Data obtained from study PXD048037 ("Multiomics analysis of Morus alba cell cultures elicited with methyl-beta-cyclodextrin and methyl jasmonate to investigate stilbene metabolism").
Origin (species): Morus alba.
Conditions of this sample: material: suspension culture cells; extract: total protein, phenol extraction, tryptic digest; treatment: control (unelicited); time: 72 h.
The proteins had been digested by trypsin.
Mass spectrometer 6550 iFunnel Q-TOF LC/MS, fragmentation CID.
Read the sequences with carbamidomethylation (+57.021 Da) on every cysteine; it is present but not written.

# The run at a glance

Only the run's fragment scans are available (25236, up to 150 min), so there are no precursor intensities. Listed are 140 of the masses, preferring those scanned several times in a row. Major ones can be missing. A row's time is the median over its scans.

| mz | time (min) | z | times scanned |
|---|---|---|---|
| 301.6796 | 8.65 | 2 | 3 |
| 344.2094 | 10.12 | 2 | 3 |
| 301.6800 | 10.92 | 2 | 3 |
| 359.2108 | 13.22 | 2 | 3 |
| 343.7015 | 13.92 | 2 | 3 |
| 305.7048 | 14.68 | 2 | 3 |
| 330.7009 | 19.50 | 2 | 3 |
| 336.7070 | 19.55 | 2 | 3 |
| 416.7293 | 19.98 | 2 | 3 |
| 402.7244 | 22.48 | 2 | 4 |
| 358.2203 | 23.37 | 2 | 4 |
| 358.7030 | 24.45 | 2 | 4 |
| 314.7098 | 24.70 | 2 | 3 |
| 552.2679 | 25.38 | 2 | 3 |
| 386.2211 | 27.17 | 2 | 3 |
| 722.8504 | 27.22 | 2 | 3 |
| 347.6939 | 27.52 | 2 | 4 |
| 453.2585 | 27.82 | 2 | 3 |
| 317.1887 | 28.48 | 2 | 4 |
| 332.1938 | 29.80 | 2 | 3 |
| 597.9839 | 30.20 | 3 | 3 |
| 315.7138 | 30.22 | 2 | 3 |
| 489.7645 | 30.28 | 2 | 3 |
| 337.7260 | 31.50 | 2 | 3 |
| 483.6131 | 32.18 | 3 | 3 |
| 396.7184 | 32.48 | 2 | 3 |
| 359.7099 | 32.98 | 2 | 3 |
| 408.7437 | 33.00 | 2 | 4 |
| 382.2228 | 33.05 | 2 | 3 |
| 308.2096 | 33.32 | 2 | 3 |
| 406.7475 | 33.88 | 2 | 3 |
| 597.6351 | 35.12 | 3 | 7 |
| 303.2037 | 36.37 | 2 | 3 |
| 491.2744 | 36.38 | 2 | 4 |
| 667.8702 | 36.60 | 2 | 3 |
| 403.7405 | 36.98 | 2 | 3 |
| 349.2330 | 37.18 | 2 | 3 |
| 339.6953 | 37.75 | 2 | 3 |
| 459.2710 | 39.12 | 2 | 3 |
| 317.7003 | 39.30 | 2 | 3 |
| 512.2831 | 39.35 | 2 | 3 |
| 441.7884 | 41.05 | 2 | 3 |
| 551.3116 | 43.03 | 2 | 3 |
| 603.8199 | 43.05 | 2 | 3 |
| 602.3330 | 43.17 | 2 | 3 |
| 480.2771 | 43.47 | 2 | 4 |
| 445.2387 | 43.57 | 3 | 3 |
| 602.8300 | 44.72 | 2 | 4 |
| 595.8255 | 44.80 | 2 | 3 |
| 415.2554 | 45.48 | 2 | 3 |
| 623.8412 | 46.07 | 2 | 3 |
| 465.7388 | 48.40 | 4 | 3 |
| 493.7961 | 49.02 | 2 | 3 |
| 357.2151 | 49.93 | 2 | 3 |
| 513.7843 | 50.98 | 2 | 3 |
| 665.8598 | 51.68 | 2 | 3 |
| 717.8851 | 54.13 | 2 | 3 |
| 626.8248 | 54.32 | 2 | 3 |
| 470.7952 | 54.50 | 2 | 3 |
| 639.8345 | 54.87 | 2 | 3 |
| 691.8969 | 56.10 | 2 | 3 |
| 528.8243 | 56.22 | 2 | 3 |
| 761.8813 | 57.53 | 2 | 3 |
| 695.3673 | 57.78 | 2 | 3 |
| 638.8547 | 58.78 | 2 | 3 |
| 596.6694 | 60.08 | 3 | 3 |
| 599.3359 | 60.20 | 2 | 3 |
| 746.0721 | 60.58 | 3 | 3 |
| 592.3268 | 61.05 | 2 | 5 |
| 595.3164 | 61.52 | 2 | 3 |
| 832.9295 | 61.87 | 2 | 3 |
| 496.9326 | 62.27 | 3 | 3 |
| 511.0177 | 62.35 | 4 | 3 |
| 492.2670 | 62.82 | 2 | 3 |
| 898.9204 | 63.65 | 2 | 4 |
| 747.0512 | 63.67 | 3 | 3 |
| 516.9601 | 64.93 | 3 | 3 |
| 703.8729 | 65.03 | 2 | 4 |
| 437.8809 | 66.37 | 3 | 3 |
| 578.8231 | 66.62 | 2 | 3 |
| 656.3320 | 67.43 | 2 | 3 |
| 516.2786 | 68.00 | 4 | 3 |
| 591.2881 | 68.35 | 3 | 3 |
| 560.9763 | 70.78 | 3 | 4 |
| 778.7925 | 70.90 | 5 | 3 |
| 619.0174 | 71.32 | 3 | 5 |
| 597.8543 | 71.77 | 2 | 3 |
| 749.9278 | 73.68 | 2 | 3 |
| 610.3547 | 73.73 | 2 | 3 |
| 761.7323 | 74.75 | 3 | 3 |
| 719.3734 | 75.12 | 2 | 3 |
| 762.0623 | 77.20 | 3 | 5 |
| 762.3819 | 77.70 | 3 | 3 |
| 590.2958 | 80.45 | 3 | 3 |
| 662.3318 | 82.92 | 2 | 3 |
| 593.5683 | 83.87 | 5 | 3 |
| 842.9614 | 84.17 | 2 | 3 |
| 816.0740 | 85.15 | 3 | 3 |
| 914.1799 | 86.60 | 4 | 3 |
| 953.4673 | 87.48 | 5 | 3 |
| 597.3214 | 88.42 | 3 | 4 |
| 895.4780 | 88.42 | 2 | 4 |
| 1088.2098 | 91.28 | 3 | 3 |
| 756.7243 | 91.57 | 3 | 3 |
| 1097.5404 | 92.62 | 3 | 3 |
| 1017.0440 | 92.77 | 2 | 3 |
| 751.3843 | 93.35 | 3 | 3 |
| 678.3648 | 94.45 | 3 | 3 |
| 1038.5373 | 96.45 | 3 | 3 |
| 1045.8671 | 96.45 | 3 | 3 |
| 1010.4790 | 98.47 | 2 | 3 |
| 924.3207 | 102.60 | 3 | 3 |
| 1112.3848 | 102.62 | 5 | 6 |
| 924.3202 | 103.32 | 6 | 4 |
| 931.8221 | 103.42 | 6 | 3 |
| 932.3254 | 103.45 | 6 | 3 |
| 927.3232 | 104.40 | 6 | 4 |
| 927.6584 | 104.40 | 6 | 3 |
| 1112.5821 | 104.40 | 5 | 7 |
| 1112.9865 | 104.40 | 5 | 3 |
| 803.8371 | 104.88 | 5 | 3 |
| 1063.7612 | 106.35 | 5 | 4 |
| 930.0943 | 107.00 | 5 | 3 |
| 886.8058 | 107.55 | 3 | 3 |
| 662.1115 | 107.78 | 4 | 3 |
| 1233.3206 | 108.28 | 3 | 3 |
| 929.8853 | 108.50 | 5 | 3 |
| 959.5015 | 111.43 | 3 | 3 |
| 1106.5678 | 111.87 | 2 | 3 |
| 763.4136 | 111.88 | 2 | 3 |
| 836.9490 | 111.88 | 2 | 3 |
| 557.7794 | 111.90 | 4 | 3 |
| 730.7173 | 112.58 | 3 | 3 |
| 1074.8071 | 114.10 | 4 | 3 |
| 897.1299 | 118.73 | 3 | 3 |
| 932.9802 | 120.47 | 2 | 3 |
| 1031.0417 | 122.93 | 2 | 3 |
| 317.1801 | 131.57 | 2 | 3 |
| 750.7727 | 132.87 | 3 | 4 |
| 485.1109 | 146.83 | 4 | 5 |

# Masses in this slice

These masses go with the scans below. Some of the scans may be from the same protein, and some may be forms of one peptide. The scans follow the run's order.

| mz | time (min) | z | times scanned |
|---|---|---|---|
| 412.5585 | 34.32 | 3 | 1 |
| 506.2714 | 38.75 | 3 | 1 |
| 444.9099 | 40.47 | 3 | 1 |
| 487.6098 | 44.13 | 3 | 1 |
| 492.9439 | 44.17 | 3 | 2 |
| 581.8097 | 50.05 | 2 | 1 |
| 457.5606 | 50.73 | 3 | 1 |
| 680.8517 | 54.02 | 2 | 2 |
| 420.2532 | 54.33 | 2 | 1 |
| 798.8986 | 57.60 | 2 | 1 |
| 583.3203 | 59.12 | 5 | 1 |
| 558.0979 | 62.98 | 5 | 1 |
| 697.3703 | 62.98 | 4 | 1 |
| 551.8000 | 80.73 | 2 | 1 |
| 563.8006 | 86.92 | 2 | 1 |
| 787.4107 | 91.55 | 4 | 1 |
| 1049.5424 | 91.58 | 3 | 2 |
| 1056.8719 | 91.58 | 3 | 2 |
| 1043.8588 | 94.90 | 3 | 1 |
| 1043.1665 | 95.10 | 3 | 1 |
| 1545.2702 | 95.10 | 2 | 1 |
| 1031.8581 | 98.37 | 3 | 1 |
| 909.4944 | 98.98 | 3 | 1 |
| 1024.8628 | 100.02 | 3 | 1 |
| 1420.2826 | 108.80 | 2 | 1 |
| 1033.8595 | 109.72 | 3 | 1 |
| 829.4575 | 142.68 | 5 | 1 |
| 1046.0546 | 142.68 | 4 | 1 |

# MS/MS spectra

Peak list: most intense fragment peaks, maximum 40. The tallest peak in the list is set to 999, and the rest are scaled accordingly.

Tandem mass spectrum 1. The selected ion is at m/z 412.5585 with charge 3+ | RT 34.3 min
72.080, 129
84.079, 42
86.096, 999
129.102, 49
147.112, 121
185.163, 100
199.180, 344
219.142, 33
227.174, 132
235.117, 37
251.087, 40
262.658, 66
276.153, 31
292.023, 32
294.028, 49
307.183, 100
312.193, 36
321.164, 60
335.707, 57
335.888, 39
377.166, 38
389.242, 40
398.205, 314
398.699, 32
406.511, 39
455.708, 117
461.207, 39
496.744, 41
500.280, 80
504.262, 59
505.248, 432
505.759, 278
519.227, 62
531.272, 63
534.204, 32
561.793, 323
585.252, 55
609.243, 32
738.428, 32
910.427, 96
Proposed peptide: ILVDGPHDIEK
P(correct): 0.99
Labelled peaks: 86.096 (immonium L/I), 505.248 (y9++), 199.180 (a2+), 561.793 (y10++), 398.205 (y7++), 227.174 (b2+), 72.080 (immonium V), 147.112 (y1+), 455.708 (y8++), 910.427 (y8+), 321.164 (y5++), 504.262 (y4+), 129.102 (y1-H2O+), 84.079 (immonium K-NH3), 496.744 (y9-NH3++), 389.242 (y3+), 235.117 (PH internal), 276.153 (y2+)

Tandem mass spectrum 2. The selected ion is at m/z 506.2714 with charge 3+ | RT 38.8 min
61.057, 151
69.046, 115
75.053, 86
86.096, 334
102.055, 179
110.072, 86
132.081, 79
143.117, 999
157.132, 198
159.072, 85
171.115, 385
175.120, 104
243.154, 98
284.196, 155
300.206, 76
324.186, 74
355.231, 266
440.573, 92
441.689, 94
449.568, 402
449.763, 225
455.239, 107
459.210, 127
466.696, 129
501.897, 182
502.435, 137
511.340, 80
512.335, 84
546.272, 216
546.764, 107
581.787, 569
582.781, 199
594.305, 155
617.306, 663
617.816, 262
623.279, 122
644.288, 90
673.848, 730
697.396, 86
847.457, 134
Proposed peptide: GILAADES(fo)TGTIGKR
P(correct): 0.20
Could also be: GILAADEST(fo)GTIGKR, probability 0.05; GILAADESTGT(fo)IGKR, probability 0.05; something else, probability 0.70
Labelled peaks (best match): 143.117 (a2+), 673.848 (y13++), 617.306 (y12++), 581.787 (y11++), 449.568 (y13+++), 171.115 (b2+), 86.096 (immonium L/I), 355.231 (b4+), 546.272 (y10++), 102.055 (immonium E), 284.196 (b3+), 847.457 (y8+), 175.120 (y1+)

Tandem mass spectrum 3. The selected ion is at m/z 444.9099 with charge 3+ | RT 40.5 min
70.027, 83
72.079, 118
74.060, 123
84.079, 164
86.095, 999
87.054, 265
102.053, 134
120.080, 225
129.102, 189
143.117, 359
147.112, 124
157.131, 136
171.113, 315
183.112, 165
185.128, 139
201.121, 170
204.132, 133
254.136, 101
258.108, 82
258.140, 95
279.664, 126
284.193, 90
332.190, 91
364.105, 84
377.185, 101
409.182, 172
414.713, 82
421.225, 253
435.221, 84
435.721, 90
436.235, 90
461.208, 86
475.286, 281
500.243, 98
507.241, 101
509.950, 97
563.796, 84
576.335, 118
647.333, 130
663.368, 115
Proposed peptide: GILAADESTGTIGK
P(correct): 0.90
Labelled peaks: 86.095 (immonium L/I), 143.117 (a2+), 171.113 (b2+), 475.286 (y5+), 129.102 (y1-H2O+), 201.121 (y4-NH3++), 185.128 (LA internal), 102.053 (immonium E), 204.132 (y2+), 279.664 (y6-H2O++), 147.112 (y1+), 74.060 (y1++), 576.335 (y6+), 663.368 (y7+), 332.190 (y7++), 284.193 (b3+), 258.108 (AAD internal)

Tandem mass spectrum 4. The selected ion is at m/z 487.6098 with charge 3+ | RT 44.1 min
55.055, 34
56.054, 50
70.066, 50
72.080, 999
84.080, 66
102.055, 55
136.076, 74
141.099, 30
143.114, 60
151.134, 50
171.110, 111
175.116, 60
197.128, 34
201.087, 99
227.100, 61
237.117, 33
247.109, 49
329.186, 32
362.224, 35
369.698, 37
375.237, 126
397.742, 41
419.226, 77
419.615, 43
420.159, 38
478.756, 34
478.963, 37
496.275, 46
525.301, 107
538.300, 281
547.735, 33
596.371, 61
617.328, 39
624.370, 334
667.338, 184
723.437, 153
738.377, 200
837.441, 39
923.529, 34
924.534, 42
Proposed peptide: KVAPEVVAEYTVR
P(correct): 0.99
Labelled peaks: 72.080 (immonium V), 624.370 (b6+), 538.300 (y4+), 738.377 (y6+), 667.338 (y5+), 723.437 (b7+), 375.237 (y3+), 525.301 (b5+), 201.087 (AE internal), 419.226 (y7++), 136.076 (immonium Y), 84.080 (immonium K-NH3), 175.116 (y1+), 102.055 (immonium E), 70.066 (immonium P), 496.275 (PEVVA internal), 397.742 (b8++), 837.441 (y7+), 617.328 (y11++), 369.698 (y6++), 362.224 (b7++), 923.529 (b9+)

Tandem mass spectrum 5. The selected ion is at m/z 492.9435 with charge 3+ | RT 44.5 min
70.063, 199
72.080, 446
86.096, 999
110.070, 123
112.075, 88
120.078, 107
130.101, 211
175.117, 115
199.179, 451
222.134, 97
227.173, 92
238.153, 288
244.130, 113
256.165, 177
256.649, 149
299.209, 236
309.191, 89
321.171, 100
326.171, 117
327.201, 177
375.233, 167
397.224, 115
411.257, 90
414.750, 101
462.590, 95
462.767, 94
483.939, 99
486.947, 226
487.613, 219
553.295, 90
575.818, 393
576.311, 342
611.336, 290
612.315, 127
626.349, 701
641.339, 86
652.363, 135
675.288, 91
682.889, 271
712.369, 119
Proposed peptide: (fo)-KVAPEVIAEHTVR
P(correct): 0.65
Could also be: K(fo)VAPEVIAEHTVR, probability 0.15; something else, probability 0.20
Labelled peaks (best match): 86.096 (immonium L/I), 72.080 (immonium V), 575.818 (y10++), 611.336 (y11++), 238.153 (b2-H2O+), 299.209 (a3+), 327.201 (b3+), 256.165 (b2+), 375.233 (y3+), 256.649 (y4++), 652.363 (b6+), 110.070 (immonium H), 712.369 (y6+), 326.171 (PEV internal), 175.117 (y1+), 321.171 (y5++), 462.767 (y8++), 553.295 (b5+), 309.191 (b3-H2O+), 641.339 (y5+)

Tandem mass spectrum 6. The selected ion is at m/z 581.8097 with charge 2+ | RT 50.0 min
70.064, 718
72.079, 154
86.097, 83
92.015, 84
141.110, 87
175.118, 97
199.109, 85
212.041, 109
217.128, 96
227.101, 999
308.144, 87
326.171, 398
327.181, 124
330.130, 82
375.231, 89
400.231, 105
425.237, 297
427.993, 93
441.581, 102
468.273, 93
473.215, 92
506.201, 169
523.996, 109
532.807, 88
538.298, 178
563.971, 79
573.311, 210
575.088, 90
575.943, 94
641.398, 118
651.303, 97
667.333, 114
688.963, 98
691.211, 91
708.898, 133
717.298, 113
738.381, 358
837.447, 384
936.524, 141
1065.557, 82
Compared with scan 4, the neutral mass is about 298.20 Da lighter. Recurring here: scan 4's y1+, y3+, y4+, y5+, y6+ and y7+. Shifted by that mass: scan 4's b5+ to 227.101 (b2+ here), b6+ to 326.171 (b3+ here), b7+ to 425.237 (b4+ here).
Proposed peptide: PEVVAEYTVR
P(correct): 0.99
Labelled peaks: 227.101 (b2+), 70.064 (immonium P), 326.171 (b3+), 837.447 (y7+), 738.381 (y6+), 425.237 (b4+), 538.298 (y4+), 72.079 (immonium V), 936.524 (y8+), 667.333 (y5+), 175.118 (y1+), 375.231 (y3+), 199.109 (a2+), 1065.557 (y9+)

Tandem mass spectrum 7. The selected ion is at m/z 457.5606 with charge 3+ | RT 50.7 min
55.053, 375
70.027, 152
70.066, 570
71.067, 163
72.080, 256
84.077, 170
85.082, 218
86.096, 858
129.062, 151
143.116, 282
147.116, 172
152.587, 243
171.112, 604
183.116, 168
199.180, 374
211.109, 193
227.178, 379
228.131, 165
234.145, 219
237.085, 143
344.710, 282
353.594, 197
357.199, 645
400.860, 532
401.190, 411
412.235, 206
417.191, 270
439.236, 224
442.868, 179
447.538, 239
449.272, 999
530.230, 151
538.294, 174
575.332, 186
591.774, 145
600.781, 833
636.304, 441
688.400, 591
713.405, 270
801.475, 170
Proposed peptide: unidentified

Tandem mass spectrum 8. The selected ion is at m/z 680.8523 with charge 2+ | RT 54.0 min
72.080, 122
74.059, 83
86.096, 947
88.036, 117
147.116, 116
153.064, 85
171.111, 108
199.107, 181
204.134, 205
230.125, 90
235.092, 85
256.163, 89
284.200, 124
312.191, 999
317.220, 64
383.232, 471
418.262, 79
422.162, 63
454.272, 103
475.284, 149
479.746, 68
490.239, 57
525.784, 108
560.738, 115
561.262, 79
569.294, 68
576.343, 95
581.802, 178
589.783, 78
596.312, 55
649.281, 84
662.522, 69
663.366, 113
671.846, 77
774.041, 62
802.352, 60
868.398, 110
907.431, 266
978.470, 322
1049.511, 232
Compared with scan 3, the neutral mass is about 27.98 Da heavier. Shared peaks include that scan's y2+, y5+, y6+ and y7+.
Proposed peptide: (fo)-GILAADESTGTIGK
P(correct): 0.90
Labelled peaks: 312.191 (b3+), 86.096 (immonium L/I), 383.232 (b4+), 978.470 (y10+), 907.431 (y9+), 1049.511 (y11+), 204.134 (y2+), 199.107 (b2+), 581.802 (y12++), 475.284 (y5+), 284.200 (a3+), 663.366 (y7+), 868.398 (b9-H2O+), 171.111 (a2+), 454.272 (b5+), 576.343 (y6+), 256.163 (LAA internal), 74.059 (immonium T), 418.262 (y4+), 671.846 (precursor-H2O++), 569.294 (b6+), 317.220 (y3+)

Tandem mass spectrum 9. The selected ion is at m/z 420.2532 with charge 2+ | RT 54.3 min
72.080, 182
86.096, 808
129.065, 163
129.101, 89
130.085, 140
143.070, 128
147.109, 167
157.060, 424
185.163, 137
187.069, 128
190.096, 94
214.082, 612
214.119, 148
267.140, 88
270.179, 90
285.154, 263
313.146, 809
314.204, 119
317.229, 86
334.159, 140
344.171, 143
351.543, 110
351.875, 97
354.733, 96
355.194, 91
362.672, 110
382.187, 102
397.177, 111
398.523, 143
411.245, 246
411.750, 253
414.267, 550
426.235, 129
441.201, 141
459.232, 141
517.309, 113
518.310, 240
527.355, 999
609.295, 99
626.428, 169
Proposed peptide: (fo)-AGGVLPGIK
P(correct): 0.90
Labelled peaks: 527.355 (y5+), 313.146 (b4+), 86.096 (immonium L/I), 214.082 (b3+), 414.267 (y4+), 157.060 (b2+), 285.154 (a4+), 411.750 (precursor-H2O++ iso1), 411.245 (precursor-H2O++), 72.080 (immonium V), 626.428 (y6+), 129.065 (a2+), 214.119 (GGV internal), 130.085 (y1-NH3+), 426.235 (b5+), 270.179 (GVL internal), 129.101 (y1-H2O+)

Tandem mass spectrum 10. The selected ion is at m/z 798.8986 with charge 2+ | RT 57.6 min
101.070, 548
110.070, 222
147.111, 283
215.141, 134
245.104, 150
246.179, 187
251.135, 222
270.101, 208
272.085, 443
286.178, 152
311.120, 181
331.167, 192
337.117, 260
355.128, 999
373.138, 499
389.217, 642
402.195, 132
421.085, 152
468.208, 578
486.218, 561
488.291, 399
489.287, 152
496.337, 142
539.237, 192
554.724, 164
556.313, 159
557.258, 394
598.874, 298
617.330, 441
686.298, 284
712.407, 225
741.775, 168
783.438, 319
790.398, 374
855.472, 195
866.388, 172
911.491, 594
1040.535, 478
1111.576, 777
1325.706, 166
Proposed peptide: (fo)-GDATLAEGAAESLHVK
P(correct): 0.90
Labelled peaks: 355.128 (b4-H2O+), 1111.576 (y11+), 911.491 (y9+), 468.208 (b5-H2O+), 486.218 (b5+), 373.138 (b4+), 1040.535 (y10+), 272.085 (b3+), 557.258 (b6+), 790.398 (precursor-NH3++), 783.438 (y7+), 686.298 (b7+), 147.111 (y1+), 712.407 (y6+), 110.070 (immonium H), 539.237 (b6-H2O+), 246.179 (y2+), 1325.706 (y13+), 286.178 (ATL internal), 215.141 (TL internal)

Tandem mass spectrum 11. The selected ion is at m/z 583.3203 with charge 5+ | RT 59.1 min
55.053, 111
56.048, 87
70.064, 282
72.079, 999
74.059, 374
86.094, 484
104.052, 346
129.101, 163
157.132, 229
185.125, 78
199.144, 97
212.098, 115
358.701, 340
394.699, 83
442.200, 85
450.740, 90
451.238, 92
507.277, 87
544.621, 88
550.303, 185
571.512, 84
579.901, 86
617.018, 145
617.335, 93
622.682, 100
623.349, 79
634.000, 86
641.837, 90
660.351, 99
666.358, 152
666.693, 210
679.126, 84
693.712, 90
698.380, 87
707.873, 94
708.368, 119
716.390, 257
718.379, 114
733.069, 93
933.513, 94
Proposed peptide: ALNDHHVLLEGTLLKPNMVTPGSEAKK
P(correct): 0.90
Labelled peaks: 72.079 (immonium V), 86.094 (immonium L/I), 74.059 (y1++), 104.052 (immonium M), 358.701 (y7++), 70.064 (immonium P), 716.390 (y7+), 157.132 (a2+), 666.693 (b18+++ iso1), 129.101 (y1-H2O+), 666.358 (b18+++), 622.682 (b17+++), 933.513 (b17++), 733.069 (b20+++), 451.238 (b8++ iso1), 450.740 (b8++), 641.837 (b12-H2O++), 507.277 (b9++), 698.380 (y7-H2O+), 634.000 (y18+++), 185.125 (b2+)

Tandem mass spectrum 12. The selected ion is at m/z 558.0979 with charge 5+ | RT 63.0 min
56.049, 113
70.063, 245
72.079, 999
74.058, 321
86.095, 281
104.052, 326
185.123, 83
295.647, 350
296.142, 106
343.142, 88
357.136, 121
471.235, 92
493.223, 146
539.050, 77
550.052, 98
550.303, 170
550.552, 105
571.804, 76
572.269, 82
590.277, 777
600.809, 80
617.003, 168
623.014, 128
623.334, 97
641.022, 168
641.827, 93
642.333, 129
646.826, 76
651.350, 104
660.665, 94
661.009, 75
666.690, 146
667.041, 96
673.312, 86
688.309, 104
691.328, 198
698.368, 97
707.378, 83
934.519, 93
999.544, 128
Proposed peptide: ALNDHHVLLEGTLLKPNMVTPGSDSK
P(correct): 0.60
Could also be: something else, probability 0.40
Labelled peaks: 72.079 (immonium V), 590.277 (y6+), 295.647 (y6++), 104.052 (immonium M), 86.095 (immonium L/I), 70.063 (immonium P), 691.328 (y7+), 493.223 (y5+), 642.333 (b12-NH3++), 688.309 (b6+), 698.368 (b13-H2O++), 641.827 (b12-H2O++), 471.235 (KPNM internal), 343.142 (PNM internal), 673.312 (y7-H2O+), 707.378 (b13++), 572.269 (y6-H2O+), 571.804 (b10++)

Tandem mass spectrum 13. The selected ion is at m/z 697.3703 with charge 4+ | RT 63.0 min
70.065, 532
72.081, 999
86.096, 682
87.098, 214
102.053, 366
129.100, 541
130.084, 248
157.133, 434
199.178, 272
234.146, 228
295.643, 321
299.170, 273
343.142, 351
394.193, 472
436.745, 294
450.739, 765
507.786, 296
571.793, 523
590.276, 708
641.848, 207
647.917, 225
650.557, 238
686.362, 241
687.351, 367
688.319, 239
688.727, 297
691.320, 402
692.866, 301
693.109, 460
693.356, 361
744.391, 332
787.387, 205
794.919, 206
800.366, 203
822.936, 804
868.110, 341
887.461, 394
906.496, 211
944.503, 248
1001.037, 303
Proposed peptide: ALNDHHVLLEGTLLKPNMVTPGSDSK
P(correct): 0.90
Labelled peaks: 72.081 (immonium V), 822.936 (y16++), 450.739 (b8++), 590.276 (y6+), 86.096 (immonium L/I), 70.065 (immonium P), 571.793 (b10++), 394.193 (b7++), 693.109 (precursor-NH3++++), 157.133 (a2+), 691.320 (y7+), 887.461 (y17++), 687.351 (y13++), 693.356 (precursor-NH3++++ iso1), 343.142 (PNM internal), 868.110 (y24+++), 295.643 (y6++), 692.866 (precursor-H2O++++), 299.170 (b3+), 130.084 (y1-NH3+), 688.319 (b6+), 234.146 (y2+), 787.387 (b7+)

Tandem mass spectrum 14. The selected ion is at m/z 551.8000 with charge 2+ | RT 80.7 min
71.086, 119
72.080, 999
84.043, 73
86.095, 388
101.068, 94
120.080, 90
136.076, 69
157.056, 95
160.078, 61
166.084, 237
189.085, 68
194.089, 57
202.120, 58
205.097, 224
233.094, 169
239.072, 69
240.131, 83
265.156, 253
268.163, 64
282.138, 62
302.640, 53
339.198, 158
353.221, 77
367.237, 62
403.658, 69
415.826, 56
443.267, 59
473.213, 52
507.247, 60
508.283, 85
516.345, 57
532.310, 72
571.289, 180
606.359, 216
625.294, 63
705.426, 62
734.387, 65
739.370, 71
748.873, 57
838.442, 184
Proposed peptide: TMPAAVPAVVF
P(correct): 0.99
Labelled peaks: 72.080 (immonium V), 265.156 (y2+), 166.084 (y1+), 205.097 (a2+), 838.442 (b9+), 571.289 (b6+), 233.094 (b2+), 339.198 (PAAV internal), 120.080 (immonium F), 240.131 (PAA internal), 532.310 (y5+), 739.370 (b8+), 268.163 (AVP internal)

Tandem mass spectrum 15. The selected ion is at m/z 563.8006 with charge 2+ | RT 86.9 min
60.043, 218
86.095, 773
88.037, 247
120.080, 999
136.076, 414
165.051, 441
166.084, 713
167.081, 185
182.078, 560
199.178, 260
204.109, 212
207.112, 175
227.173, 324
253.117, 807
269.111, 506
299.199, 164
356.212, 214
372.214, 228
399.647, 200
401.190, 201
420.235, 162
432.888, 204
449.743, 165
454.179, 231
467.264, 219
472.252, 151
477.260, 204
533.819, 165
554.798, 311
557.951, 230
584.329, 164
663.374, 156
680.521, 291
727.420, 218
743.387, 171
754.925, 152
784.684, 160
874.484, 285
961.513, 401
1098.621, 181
Proposed peptide: KPWTLTFSF
P(correct): 0.30
Could also be: something else, probability 0.70
Labelled peaks: 120.080 (immonium F), 253.117 (y2+), 86.095 (immonium L/I), 166.084 (y1+), 961.513 (b8+), 554.798 (precursor-H2O++), 874.484 (b7+), 727.420 (b6+), 60.043 (immonium S), 472.252 (b8-H2O++)

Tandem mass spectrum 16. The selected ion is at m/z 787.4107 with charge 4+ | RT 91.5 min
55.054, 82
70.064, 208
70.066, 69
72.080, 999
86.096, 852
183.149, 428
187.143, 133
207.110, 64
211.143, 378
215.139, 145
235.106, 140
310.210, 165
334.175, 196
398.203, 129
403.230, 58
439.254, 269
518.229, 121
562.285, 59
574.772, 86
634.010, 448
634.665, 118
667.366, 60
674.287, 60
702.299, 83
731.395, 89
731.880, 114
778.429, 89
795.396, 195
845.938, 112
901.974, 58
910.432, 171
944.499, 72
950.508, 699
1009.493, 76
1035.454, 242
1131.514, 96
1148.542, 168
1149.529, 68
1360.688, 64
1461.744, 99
Proposed peptide: YAVICQENGLVPIVEPEILVDGPHDIEK
P(correct): 0.90
Labelled peaks: 72.080 (immonium V), 86.096 (immonium L/I), 950.508 (y17++), 634.010 (y17+++), 183.149 (PI-CO internal), 211.143 (PI internal), 439.254 (PIVE internal), 1035.454 (b9+), 334.175 (b3+), 795.396 (y7+), 910.432 (y8+), 1148.542 (b10+), 310.210 (LVP internal), 235.106 (b2+), 398.203 (y7++), 1461.744 (y13+), 1131.514 (b10-NH3+), 731.395 (y13++), 1009.493 (y9+), 70.066 (immonium P), 207.110 (a2+), 667.366 (PEILVD internal), 901.974 (y16++)

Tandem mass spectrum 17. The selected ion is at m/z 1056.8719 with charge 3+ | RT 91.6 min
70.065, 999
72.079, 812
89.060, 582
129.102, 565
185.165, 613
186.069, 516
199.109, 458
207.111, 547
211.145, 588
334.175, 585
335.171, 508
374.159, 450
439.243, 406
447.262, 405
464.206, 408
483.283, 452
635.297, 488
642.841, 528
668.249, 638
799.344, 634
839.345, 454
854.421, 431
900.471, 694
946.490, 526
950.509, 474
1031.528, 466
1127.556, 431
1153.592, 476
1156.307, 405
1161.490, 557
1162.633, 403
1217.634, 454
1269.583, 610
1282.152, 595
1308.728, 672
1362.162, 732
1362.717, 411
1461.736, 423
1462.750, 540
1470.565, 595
Proposed peptide: YAVICQENGLVPIVEPEILVDGPHDIEK with a sodium ion in place of a proton (+21.982 Da) (unlocalised)
P(correct): 0.40
Could also be: something else, probability 0.60
Labelled peaks: 70.065 (immonium P), 72.079 (immonium V), 1269.583 (b11+), 334.175 (b3+), 129.102 (y1-H2O+), 207.111 (a2+), 1462.750 (y13+ iso1), 950.509 (y17++), 1217.634 (y22++), 1461.736 (y13+), 447.262 (b4+)

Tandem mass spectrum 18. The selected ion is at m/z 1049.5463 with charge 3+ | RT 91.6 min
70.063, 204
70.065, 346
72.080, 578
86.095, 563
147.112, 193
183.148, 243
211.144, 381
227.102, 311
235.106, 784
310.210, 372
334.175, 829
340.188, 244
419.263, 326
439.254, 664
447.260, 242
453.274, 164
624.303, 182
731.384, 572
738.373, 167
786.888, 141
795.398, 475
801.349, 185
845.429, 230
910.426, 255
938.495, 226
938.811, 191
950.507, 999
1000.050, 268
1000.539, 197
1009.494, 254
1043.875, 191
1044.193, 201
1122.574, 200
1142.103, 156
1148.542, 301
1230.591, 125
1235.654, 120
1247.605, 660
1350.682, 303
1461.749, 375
The same neutral mass as scan 16, at another charge and at about the same time. Recurring here: that scan's b3+, b10+, y7+, y8+, y9+, y13+, y13++ and y17++.
Proposed peptide: YAVICQENGLVPIVEPEILVDGPHDIEK
P(correct): 0.99
Labelled peaks: 950.507 (y17++), 334.175 (b3+), 235.106 (b2+), 439.254 (PIVE internal), 1247.605 (b11+), 72.080 (immonium V), 731.384 (y13++), 86.095 (immonium L/I), 795.398 (y7+), 211.144 (PI internal), 1461.749 (y13+), 310.210 (LVP internal), 70.065 (immonium P), 419.263 (a4+), 227.102 (EP internal), 1350.682 (y24++), 1148.542 (b10+), 1000.050 (y18++), 910.426 (y8+), 1009.494 (y9+), 340.188 (PEI internal), 183.148 (PI-CO internal), 447.260 (b4+), 845.429 (y15++), 1122.574 (y10+), 147.112 (y1+), 1043.875 (precursor-NH3+++), 624.303 (y5-NH3+), 738.373 (y6+), 1142.103 (y21++), 786.888 (y14-H2O++), 1230.591 (b11-NH3+), 1235.654 (y11+)

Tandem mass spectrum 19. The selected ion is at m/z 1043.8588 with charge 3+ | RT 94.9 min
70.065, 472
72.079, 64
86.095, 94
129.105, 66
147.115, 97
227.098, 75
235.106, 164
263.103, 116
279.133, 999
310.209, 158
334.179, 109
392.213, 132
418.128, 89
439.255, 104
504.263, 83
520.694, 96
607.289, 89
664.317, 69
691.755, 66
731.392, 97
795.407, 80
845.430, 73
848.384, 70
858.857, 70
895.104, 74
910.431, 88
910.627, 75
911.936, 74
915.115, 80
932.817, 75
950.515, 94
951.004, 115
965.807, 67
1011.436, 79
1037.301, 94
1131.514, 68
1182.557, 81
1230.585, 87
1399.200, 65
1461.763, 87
Proposed peptide: YAVICQ(-nh3)ENGLVPIVEPEILVDGPHDIEK
P(correct): 0.20
Could also be: YAVICQEN(-nh3)GLVPIVEPEILVDGPHDIEK, probability 0.15; something else, probability 0.65
Labelled peaks (best match): 70.065 (immonium P), 235.106 (b2+), 334.179 (b3+), 439.255 (PIVE internal), 147.115 (y1+), 731.392 (y13++), 950.515 (y17++), 86.095 (immonium L/I), 607.289 (b5+), 910.431 (y8+), 1230.585 (b11+), 1461.763 (y13+), 504.263 (y4+), 795.407 (y7+), 932.817 (y25+++), 845.430 (y15++), 1131.514 (b10+), 72.079 (immonium V)

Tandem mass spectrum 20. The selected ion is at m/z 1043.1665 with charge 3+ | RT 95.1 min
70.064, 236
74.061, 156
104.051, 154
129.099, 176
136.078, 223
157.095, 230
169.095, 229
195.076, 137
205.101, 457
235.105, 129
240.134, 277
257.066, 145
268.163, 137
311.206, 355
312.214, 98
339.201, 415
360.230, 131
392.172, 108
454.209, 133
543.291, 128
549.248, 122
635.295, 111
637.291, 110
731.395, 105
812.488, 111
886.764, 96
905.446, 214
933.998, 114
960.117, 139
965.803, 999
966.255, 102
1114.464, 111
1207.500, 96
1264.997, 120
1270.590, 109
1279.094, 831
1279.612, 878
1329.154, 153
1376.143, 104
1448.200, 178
Proposed peptide: unassigned

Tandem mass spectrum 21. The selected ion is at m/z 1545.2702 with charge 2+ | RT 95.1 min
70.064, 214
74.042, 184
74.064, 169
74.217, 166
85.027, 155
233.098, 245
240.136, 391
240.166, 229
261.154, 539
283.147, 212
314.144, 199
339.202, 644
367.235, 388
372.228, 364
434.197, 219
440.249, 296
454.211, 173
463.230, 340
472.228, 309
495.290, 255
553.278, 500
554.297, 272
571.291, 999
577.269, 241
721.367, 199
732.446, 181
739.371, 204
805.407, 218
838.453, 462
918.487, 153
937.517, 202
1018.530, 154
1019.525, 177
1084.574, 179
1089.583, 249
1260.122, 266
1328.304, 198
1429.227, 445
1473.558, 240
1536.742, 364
Relative to scan 14, the neutral mass is about 1986.94 Da heavier. Shared peaks include scan 14's b2+, b6+, b8+ and b9+.
Proposed peptide: TMPAAVPAVVFLSGGQSEEEATLNLNAMNK
P(correct): 0.90
Labelled peaks: 571.291 (b6+), 339.202 (PAAV internal), 261.154 (y2+), 553.278 (b6-H2O+), 838.453 (b9+), 1429.227 (y28++), 367.235 (VPAV internal), 1536.742 (precursor-NH3++), 463.230 (y4+), 472.228 (b5+), 1260.122 (y24++), 1089.583 (y10+), 233.098 (b2+), 577.269 (y5+), 70.064 (immonium P), 739.371 (b8+), 937.517 (b10+), 721.367 (b8-H2O+), 1084.574 (b11+), 1019.525 (y9+ iso1), 454.211 (b5-H2O+), 1018.530 (y9+)

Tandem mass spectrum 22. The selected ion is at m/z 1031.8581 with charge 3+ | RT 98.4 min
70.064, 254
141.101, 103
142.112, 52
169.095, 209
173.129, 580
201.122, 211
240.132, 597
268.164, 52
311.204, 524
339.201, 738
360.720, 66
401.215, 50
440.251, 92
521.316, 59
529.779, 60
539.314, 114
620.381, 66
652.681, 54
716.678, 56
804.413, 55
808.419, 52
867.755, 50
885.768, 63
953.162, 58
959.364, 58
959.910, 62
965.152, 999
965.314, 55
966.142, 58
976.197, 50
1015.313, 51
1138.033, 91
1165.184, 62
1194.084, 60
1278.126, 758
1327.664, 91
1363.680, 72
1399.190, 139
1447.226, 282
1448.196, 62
Proposed peptide: TVPAAVPAIVFLSGGQSEEEATLNLNAMNK with a sodium ion in place of a proton (+21.982 Da) (unlocalised)
P(correct): 0.40
Could also be: something else, probability 0.60
Labelled peaks: 965.152 (y28+++), 1278.126 (y24++), 339.201 (VPAA internal), 240.132 (PAA internal), 173.129 (a2+), 1447.226 (y28++), 70.064 (immonium P), 201.122 (b2+), 539.314 (b6+), 440.251 (b5+), 1327.664 (y25++), 1194.084 (y22++), 521.316 (b6-H2O+), 804.413 (y7+), 268.164 (VPA internal)

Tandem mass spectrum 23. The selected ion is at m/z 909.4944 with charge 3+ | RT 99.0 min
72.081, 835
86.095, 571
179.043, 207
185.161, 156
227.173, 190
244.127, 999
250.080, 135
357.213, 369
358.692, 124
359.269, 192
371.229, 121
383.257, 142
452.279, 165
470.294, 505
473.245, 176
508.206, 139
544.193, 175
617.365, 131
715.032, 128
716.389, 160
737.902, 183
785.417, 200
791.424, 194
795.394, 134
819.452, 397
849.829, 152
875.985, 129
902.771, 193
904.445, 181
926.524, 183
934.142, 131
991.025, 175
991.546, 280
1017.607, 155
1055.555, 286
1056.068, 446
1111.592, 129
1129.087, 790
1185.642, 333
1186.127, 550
Proposed peptide: SGVILFEETLYQSTAAGKPFVEVLK
P(correct): 0.90
Labelled peaks: 244.127 (b3+), 72.081 (immonium V), 1129.087 (y20++), 86.095 (immonium L/I), 470.294 (b5+), 819.452 (y15++), 357.213 (b4+), 1185.642 (y21++), 1055.555 (y19++), 359.269 (y3+), 227.173 (IL internal), 926.524 (y17++), 991.025 (y18++), 452.279 (b5-H2O+), 617.365 (b6+), 875.985 (y16++), 1111.592 (b21-NH3++)

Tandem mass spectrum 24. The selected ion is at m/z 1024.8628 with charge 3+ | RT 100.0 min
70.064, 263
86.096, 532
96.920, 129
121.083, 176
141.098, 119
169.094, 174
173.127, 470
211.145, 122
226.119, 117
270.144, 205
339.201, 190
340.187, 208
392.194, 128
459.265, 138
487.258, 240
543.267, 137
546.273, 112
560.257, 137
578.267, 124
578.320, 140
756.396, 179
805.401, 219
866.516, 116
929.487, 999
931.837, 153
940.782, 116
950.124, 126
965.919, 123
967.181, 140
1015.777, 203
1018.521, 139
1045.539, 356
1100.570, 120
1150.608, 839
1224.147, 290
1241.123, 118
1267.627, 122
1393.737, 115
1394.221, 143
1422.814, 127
Proposed peptide: no reliable match

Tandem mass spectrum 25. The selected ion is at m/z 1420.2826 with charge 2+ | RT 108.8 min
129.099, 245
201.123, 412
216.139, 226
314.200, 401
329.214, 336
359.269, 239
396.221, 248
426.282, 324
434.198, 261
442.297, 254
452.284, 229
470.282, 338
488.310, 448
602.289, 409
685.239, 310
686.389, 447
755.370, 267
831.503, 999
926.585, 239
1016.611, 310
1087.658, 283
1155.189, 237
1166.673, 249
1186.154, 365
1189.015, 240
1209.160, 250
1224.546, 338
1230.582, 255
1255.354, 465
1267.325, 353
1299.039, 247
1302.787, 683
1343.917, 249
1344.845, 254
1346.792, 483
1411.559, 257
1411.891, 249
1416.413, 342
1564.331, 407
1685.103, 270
Proposed peptide: LSGVILFEETLYQSTAAGKPFVEVLK
P(correct): 0.90
Labelled peaks: 831.503 (y7+), 1346.792 (y13+), 488.310 (y4+), 201.123 (b2+), 1016.611 (y9+), 1087.658 (y10+), 359.269 (y3+), 452.284 (b5-H2O+)

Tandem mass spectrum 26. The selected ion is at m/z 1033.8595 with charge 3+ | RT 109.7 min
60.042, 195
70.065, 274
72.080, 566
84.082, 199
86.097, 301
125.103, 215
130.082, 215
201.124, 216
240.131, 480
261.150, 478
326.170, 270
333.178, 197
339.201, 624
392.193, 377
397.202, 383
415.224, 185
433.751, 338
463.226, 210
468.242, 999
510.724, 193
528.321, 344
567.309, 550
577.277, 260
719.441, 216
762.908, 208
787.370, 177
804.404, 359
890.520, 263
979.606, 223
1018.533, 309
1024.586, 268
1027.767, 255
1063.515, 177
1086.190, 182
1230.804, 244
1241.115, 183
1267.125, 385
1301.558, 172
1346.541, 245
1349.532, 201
Proposed peptide: (fo)-TVPAAVPAIVFLSGGQSEEEATLNLNAMNK
P(correct): 0.40
Could also be: something else, probability 0.60
Labelled peaks: 468.242 (b5+), 339.201 (VPAA internal), 72.080 (immonium V), 567.309 (b6+), 240.131 (PAA internal), 261.150 (y2+), 1267.125 (y24++), 397.202 (b4+), 392.193 (y3+), 804.404 (y7+), 1018.533 (y9+), 86.097 (immonium L/I), 70.065 (immonium P), 326.170 (b3+), 577.277 (y5+), 201.124 (a2+), 463.226 (y4+), 787.370 (y7-NH3+)

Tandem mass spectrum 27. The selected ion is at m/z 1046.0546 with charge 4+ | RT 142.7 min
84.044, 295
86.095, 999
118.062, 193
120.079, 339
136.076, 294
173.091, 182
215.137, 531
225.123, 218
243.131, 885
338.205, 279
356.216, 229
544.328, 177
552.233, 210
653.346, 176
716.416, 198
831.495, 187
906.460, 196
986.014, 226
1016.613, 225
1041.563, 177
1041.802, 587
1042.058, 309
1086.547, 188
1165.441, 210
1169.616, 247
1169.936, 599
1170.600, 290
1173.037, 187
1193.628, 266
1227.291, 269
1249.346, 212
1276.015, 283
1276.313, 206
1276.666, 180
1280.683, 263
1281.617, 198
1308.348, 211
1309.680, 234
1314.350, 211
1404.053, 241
Proposed peptide: ELLFTAPGALQYLSGVILFEETLYQSTAAGKPFVEVLK and a potassium ion in place of a proton (+37.956 Da), position not fixed by the fragments
P(correct): 0.40
Could also be: something else, probability 0.60
Labelled peaks: 86.095 (immonium L/I), 243.131 (b2+), 1041.802 (precursor-NH3++++), 215.137 (a2+), 120.079 (immonium F), 1042.058 (precursor-NH3++++ iso1), 84.044 (immonium E-H2O), 136.076 (immonium Y), 338.205 (b3-H2O+), 1169.616 (y32+++), 356.216 (b3+), 1016.613 (y9+), 225.123 (b2-H2O+), 831.495 (y7+), 173.091 (TA internal), 544.328 (y10++)

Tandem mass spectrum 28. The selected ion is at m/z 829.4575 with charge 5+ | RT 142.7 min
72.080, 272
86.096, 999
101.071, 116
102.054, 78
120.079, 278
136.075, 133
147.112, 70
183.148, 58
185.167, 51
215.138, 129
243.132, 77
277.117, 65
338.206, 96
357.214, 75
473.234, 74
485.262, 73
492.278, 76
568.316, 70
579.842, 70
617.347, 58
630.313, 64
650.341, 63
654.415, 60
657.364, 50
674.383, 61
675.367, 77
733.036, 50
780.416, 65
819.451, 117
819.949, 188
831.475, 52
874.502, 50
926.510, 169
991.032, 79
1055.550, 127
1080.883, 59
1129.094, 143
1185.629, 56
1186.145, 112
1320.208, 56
Compared with scan 23, this peptide measures about 1416.79 Da heavier. The peaks in common include scan 23's y15++, y17++, y18++, y19++, y20++ and y21++.
Proposed peptide: ELLFTAPGALQYLSGVILFEETLYQSTAAGKPFVEVLK
P(correct): 0.90
Labelled peaks: 86.096 (immonium L/I), 120.079 (immonium F), 72.080 (immonium V), 819.949 (y15++ iso1), 926.510 (y17++), 1129.094 (y20++), 136.075 (immonium Y), 215.138 (a2+), 1055.550 (y19++), 819.451 (y15++), 101.071 (immonium Q), 338.206 (b3-H2O+), 991.032 (y18++), 102.054 (a1+), 675.367 (b6+), 243.132 (b2+), 492.278 (y14+++), 357.214 (LSGV internal), 473.234 (PFVE internal), 147.112 (y1+), 579.842 (y11++), 277.117 (FE internal), 1185.629 (y21++), 1320.208 (y24++), 657.364 (b6-H2O+)

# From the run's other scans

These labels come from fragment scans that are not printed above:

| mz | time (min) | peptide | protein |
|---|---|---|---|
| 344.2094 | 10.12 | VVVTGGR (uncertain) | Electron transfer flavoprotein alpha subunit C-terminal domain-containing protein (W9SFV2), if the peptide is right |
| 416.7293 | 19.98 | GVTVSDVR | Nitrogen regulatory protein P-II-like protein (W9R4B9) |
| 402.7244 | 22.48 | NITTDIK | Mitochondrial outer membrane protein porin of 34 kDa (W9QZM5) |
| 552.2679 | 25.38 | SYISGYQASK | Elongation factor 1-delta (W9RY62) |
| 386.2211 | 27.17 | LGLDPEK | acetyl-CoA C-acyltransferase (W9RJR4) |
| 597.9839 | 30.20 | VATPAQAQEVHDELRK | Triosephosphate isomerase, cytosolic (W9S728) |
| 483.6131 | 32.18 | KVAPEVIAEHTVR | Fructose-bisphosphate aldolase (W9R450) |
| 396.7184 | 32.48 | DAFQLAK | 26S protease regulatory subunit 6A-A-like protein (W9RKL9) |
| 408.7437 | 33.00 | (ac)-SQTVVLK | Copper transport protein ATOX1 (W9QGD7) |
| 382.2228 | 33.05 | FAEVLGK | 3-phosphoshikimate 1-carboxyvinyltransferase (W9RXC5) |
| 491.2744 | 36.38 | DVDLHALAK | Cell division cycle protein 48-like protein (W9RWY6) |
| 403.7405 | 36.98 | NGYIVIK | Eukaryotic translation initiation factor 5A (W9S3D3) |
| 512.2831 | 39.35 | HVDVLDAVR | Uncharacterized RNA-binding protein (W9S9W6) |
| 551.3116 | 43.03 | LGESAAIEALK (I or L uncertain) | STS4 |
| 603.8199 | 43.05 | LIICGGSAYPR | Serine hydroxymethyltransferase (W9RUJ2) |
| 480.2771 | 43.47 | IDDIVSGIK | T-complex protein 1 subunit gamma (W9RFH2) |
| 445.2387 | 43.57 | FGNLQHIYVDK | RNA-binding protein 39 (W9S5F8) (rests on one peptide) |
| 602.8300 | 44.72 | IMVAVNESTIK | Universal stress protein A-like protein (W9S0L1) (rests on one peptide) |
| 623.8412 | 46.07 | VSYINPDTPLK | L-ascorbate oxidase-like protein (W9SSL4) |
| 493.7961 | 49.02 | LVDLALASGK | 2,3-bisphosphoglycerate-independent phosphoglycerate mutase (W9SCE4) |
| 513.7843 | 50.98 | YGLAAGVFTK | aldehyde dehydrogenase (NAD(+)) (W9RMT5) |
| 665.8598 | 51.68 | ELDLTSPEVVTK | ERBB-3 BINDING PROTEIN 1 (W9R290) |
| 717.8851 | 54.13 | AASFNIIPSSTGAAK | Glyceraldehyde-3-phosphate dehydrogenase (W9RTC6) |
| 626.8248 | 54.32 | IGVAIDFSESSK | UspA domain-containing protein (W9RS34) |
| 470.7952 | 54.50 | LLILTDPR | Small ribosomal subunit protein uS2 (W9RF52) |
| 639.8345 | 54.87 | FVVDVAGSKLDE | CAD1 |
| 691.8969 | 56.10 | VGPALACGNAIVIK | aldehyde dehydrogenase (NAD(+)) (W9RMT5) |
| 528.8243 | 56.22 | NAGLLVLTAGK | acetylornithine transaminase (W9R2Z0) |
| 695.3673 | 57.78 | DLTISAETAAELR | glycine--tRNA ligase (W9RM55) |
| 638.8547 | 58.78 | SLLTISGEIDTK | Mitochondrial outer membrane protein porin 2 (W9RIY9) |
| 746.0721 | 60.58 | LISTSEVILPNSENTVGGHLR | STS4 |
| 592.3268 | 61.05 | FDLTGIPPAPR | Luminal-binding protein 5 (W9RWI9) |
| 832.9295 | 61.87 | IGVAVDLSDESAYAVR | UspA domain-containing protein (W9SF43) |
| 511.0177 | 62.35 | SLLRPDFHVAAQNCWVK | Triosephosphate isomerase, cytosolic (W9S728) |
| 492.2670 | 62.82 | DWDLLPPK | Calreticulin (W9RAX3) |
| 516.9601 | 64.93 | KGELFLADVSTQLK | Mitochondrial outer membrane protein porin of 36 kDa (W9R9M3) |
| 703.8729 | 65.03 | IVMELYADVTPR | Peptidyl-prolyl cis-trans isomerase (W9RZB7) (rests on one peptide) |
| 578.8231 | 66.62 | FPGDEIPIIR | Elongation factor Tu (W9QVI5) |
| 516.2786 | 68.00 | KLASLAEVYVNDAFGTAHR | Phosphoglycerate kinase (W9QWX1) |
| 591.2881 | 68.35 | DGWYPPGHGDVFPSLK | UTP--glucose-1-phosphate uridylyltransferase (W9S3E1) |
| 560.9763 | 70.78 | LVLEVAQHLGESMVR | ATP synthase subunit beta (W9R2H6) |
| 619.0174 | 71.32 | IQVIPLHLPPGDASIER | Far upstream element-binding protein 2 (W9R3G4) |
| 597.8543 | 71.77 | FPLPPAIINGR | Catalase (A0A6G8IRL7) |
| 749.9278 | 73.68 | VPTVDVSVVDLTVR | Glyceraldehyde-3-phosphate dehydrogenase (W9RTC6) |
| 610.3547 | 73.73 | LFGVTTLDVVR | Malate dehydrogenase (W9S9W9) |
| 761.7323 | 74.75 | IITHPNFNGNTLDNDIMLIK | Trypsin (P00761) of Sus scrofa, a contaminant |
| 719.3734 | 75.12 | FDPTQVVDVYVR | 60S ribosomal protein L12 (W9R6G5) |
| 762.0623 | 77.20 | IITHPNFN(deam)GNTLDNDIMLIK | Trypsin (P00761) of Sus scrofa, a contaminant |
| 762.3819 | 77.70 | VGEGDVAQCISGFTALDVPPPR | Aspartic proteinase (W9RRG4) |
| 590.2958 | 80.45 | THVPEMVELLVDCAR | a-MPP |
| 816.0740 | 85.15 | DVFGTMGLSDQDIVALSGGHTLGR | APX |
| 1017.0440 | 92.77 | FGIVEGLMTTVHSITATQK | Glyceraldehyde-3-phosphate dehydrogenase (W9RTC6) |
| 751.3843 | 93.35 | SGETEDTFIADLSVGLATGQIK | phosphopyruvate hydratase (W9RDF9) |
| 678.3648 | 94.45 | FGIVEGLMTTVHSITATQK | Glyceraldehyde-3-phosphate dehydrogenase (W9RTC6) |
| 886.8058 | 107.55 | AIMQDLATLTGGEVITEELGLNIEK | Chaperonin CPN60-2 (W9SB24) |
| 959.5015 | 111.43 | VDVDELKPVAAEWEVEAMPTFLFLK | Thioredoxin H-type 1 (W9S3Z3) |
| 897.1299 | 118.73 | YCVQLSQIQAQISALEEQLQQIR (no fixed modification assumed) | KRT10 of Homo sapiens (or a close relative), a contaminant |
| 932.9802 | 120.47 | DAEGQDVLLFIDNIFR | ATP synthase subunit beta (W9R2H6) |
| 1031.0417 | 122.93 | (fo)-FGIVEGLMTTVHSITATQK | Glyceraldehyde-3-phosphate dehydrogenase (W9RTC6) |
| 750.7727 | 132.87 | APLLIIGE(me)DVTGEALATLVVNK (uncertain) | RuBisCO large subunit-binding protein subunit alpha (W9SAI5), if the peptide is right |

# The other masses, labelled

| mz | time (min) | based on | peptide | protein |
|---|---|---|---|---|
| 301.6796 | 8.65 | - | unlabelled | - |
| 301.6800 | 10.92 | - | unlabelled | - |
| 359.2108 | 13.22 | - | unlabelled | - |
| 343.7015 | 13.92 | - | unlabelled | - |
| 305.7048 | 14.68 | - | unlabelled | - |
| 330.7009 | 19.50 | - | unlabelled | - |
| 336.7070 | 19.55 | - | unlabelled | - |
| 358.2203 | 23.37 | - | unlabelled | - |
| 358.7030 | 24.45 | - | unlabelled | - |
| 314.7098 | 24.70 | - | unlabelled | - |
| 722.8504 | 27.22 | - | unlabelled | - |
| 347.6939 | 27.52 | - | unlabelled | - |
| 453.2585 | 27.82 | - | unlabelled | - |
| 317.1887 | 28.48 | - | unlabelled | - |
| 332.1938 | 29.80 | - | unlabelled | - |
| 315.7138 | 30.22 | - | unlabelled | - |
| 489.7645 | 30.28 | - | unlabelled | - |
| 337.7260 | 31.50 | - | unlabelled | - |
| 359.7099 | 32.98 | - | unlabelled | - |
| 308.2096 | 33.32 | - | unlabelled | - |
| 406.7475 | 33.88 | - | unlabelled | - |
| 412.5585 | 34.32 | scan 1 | ILVDGPHDIEK | Fructose-bisphosphate aldolase (W9R450) |
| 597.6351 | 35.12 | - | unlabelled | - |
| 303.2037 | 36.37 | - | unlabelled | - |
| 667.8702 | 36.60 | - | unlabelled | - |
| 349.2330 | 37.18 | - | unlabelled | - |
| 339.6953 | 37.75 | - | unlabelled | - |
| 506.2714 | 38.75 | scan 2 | GILAADES(fo)TGTIGKR (only a guess) | Fructose-bisphosphate aldolase (W9R450), if the peptide is right |
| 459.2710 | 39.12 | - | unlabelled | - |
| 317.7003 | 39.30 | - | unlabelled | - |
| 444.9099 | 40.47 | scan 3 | GILAADESTGTIGK | Fructose-bisphosphate aldolase (W9R450) |
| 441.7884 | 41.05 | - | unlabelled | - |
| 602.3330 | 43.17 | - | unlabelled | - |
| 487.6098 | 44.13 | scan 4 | KVAPEVVAEYTVR | a variant or close relative of Fructose-bisphosphate aldolase (W9R450) |
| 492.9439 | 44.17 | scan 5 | (fo)-KVAPEVIAEHTVR (uncertain) | Fructose-bisphosphate aldolase (W9R450), if the peptide is right |
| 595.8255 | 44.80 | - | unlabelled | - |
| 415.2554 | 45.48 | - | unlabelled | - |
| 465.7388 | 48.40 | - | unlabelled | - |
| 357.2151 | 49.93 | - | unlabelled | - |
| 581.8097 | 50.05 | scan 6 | PEVVAEYTVR | a variant or close relative of Fructose-bisphosphate aldolase (W9R450) |
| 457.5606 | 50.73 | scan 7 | unlabelled | - |
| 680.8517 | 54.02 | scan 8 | (fo)-GILAADESTGTIGK | Fructose-bisphosphate aldolase (W9R450) |
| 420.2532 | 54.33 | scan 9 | (fo)-AGGVLPGIK | Fructose-bisphosphate aldolase (W9R450) |
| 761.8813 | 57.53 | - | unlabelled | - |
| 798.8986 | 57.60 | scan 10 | (fo)-GDATLAEGAAESLHVK | Fructose-bisphosphate aldolase (W9R450) |
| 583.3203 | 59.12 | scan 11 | ALNDHHVLLEGTLLKPNMVTPGSEAKK | Fructose-bisphosphate aldolase (W9R450) |
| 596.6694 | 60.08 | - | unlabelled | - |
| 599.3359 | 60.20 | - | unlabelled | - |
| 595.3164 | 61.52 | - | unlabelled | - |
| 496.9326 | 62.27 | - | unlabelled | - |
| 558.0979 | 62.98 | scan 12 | ALNDHHVLLEGTLLKPNMVTPGSDSK (uncertain) | a variant or close relative of Fructose-bisphosphate aldolase (W9R450), if the peptide is right |
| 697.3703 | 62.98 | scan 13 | ALNDHHVLLEGTLLKPNMVTPGSDSK | a variant or close relative of Fructose-bisphosphate aldolase (W9R450) |
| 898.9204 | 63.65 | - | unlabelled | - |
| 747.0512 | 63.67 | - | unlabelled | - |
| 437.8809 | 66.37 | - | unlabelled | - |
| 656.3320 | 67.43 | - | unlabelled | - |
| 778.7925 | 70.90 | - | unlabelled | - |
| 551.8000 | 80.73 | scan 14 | TMPAAVPAVVF | a variant or close relative of Fructose-bisphosphate aldolase (W9R450) |
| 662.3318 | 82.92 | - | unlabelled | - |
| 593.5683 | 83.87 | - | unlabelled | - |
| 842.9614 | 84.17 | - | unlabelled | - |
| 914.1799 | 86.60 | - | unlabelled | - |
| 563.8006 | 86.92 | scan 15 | KPWTLTFSF (only a guess) | a variant or close relative of Fructose-bisphosphate aldolase (W9R450), if the peptide is right |
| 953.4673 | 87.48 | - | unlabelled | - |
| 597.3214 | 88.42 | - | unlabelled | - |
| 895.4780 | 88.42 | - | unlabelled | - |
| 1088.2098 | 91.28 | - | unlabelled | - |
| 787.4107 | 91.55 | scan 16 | YAVICQENGLVPIVEPEILVDGPHDIEK | Fructose-bisphosphate aldolase (W9R450) |
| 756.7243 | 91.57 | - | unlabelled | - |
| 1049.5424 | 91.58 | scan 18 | YAVICQENGLVPIVEPEILVDGPHDIEK | Fructose-bisphosphate aldolase (W9R450) |
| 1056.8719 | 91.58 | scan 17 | YAVICQENGLVPIVEPEILVDGPHDIEK, carrying a sodium ion in place of a proton (+21.982 Da) at an undetermined site (only a guess) | Fructose-bisphosphate aldolase (W9R450), if the peptide is right |
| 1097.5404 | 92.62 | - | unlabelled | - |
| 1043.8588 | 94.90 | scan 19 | YAVICQ(-nh3)ENGLVPIVEPEILVDGPHDIEK (only a guess) | Fructose-bisphosphate aldolase (W9R450), if the peptide is right |
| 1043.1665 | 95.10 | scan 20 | unlabelled | - |
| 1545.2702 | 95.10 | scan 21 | TMPAAVPAVVFLSGGQSEEEATLNLNAMNK | a variant or close relative of Fructose-bisphosphate aldolase (W9R450) |
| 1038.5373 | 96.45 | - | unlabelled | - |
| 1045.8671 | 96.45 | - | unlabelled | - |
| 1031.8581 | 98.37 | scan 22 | TVPAAVPAIVFLSGGQSEEEATLNLNAMNK with a sodium ion in place of a proton (+21.982 Da) (unlocalised) (only a guess) | Fructose-bisphosphate aldolase (W9R450), if the peptide is right |
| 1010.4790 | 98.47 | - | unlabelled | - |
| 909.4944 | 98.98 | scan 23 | SGVILFEETLYQSTAAGKPFVEVLK | Fructose-bisphosphate aldolase (W9R450) |
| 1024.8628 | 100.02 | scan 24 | unlabelled | - |
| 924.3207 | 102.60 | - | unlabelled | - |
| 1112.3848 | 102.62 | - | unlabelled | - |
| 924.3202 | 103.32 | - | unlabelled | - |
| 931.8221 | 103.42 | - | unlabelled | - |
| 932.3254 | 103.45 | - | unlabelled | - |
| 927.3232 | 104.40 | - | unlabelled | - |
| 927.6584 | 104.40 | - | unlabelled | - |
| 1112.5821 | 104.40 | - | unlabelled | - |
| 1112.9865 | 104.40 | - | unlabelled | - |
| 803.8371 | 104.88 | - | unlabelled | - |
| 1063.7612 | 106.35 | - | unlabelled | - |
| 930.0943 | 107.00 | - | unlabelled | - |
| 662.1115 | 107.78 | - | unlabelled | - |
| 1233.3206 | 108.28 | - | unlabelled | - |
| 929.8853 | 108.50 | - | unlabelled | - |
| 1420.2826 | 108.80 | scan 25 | LSGVILFEETLYQSTAAGKPFVEVLK | Fructose-bisphosphate aldolase (W9R450) |
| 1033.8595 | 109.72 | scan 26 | (fo)-TVPAAVPAIVFLSGGQSEEEATLNLNAMNK (only a guess) | Fructose-bisphosphate aldolase (W9R450), if the peptide is right |
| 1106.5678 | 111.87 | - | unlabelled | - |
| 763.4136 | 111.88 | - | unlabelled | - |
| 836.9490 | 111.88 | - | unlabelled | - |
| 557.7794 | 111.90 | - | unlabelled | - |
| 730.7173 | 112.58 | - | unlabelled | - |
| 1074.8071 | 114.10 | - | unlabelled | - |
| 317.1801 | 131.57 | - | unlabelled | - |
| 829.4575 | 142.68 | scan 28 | ELLFTAPGALQYLSGVILFEETLYQSTAAGKPFVEVLK | a variant or close relative of Fructose-bisphosphate aldolase (W9R450) |
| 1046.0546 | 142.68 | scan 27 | ELLFTAPGALQYLSGVILFEETLYQSTAAGKPFVEVLK plus a potassium ion in place of a proton (+37.956 Da), site not determined (only a guess) | a variant or close relative of Fructose-bisphosphate aldolase (W9R450), if the peptide is right |
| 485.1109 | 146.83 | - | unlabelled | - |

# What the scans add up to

- Scans 1, 3, 4, 6, 8, 9, 10, 11, 13, 14, 16, 18, 21, 23, 25 and 28: 14 peptides of Fructose-bisphosphate aldolase (L484_013807, W9R450, Morus notabilis) or of its close relatives. Scans 2, 5, 12, 15, 17, 19, 22, 26 and 27 may belong here too.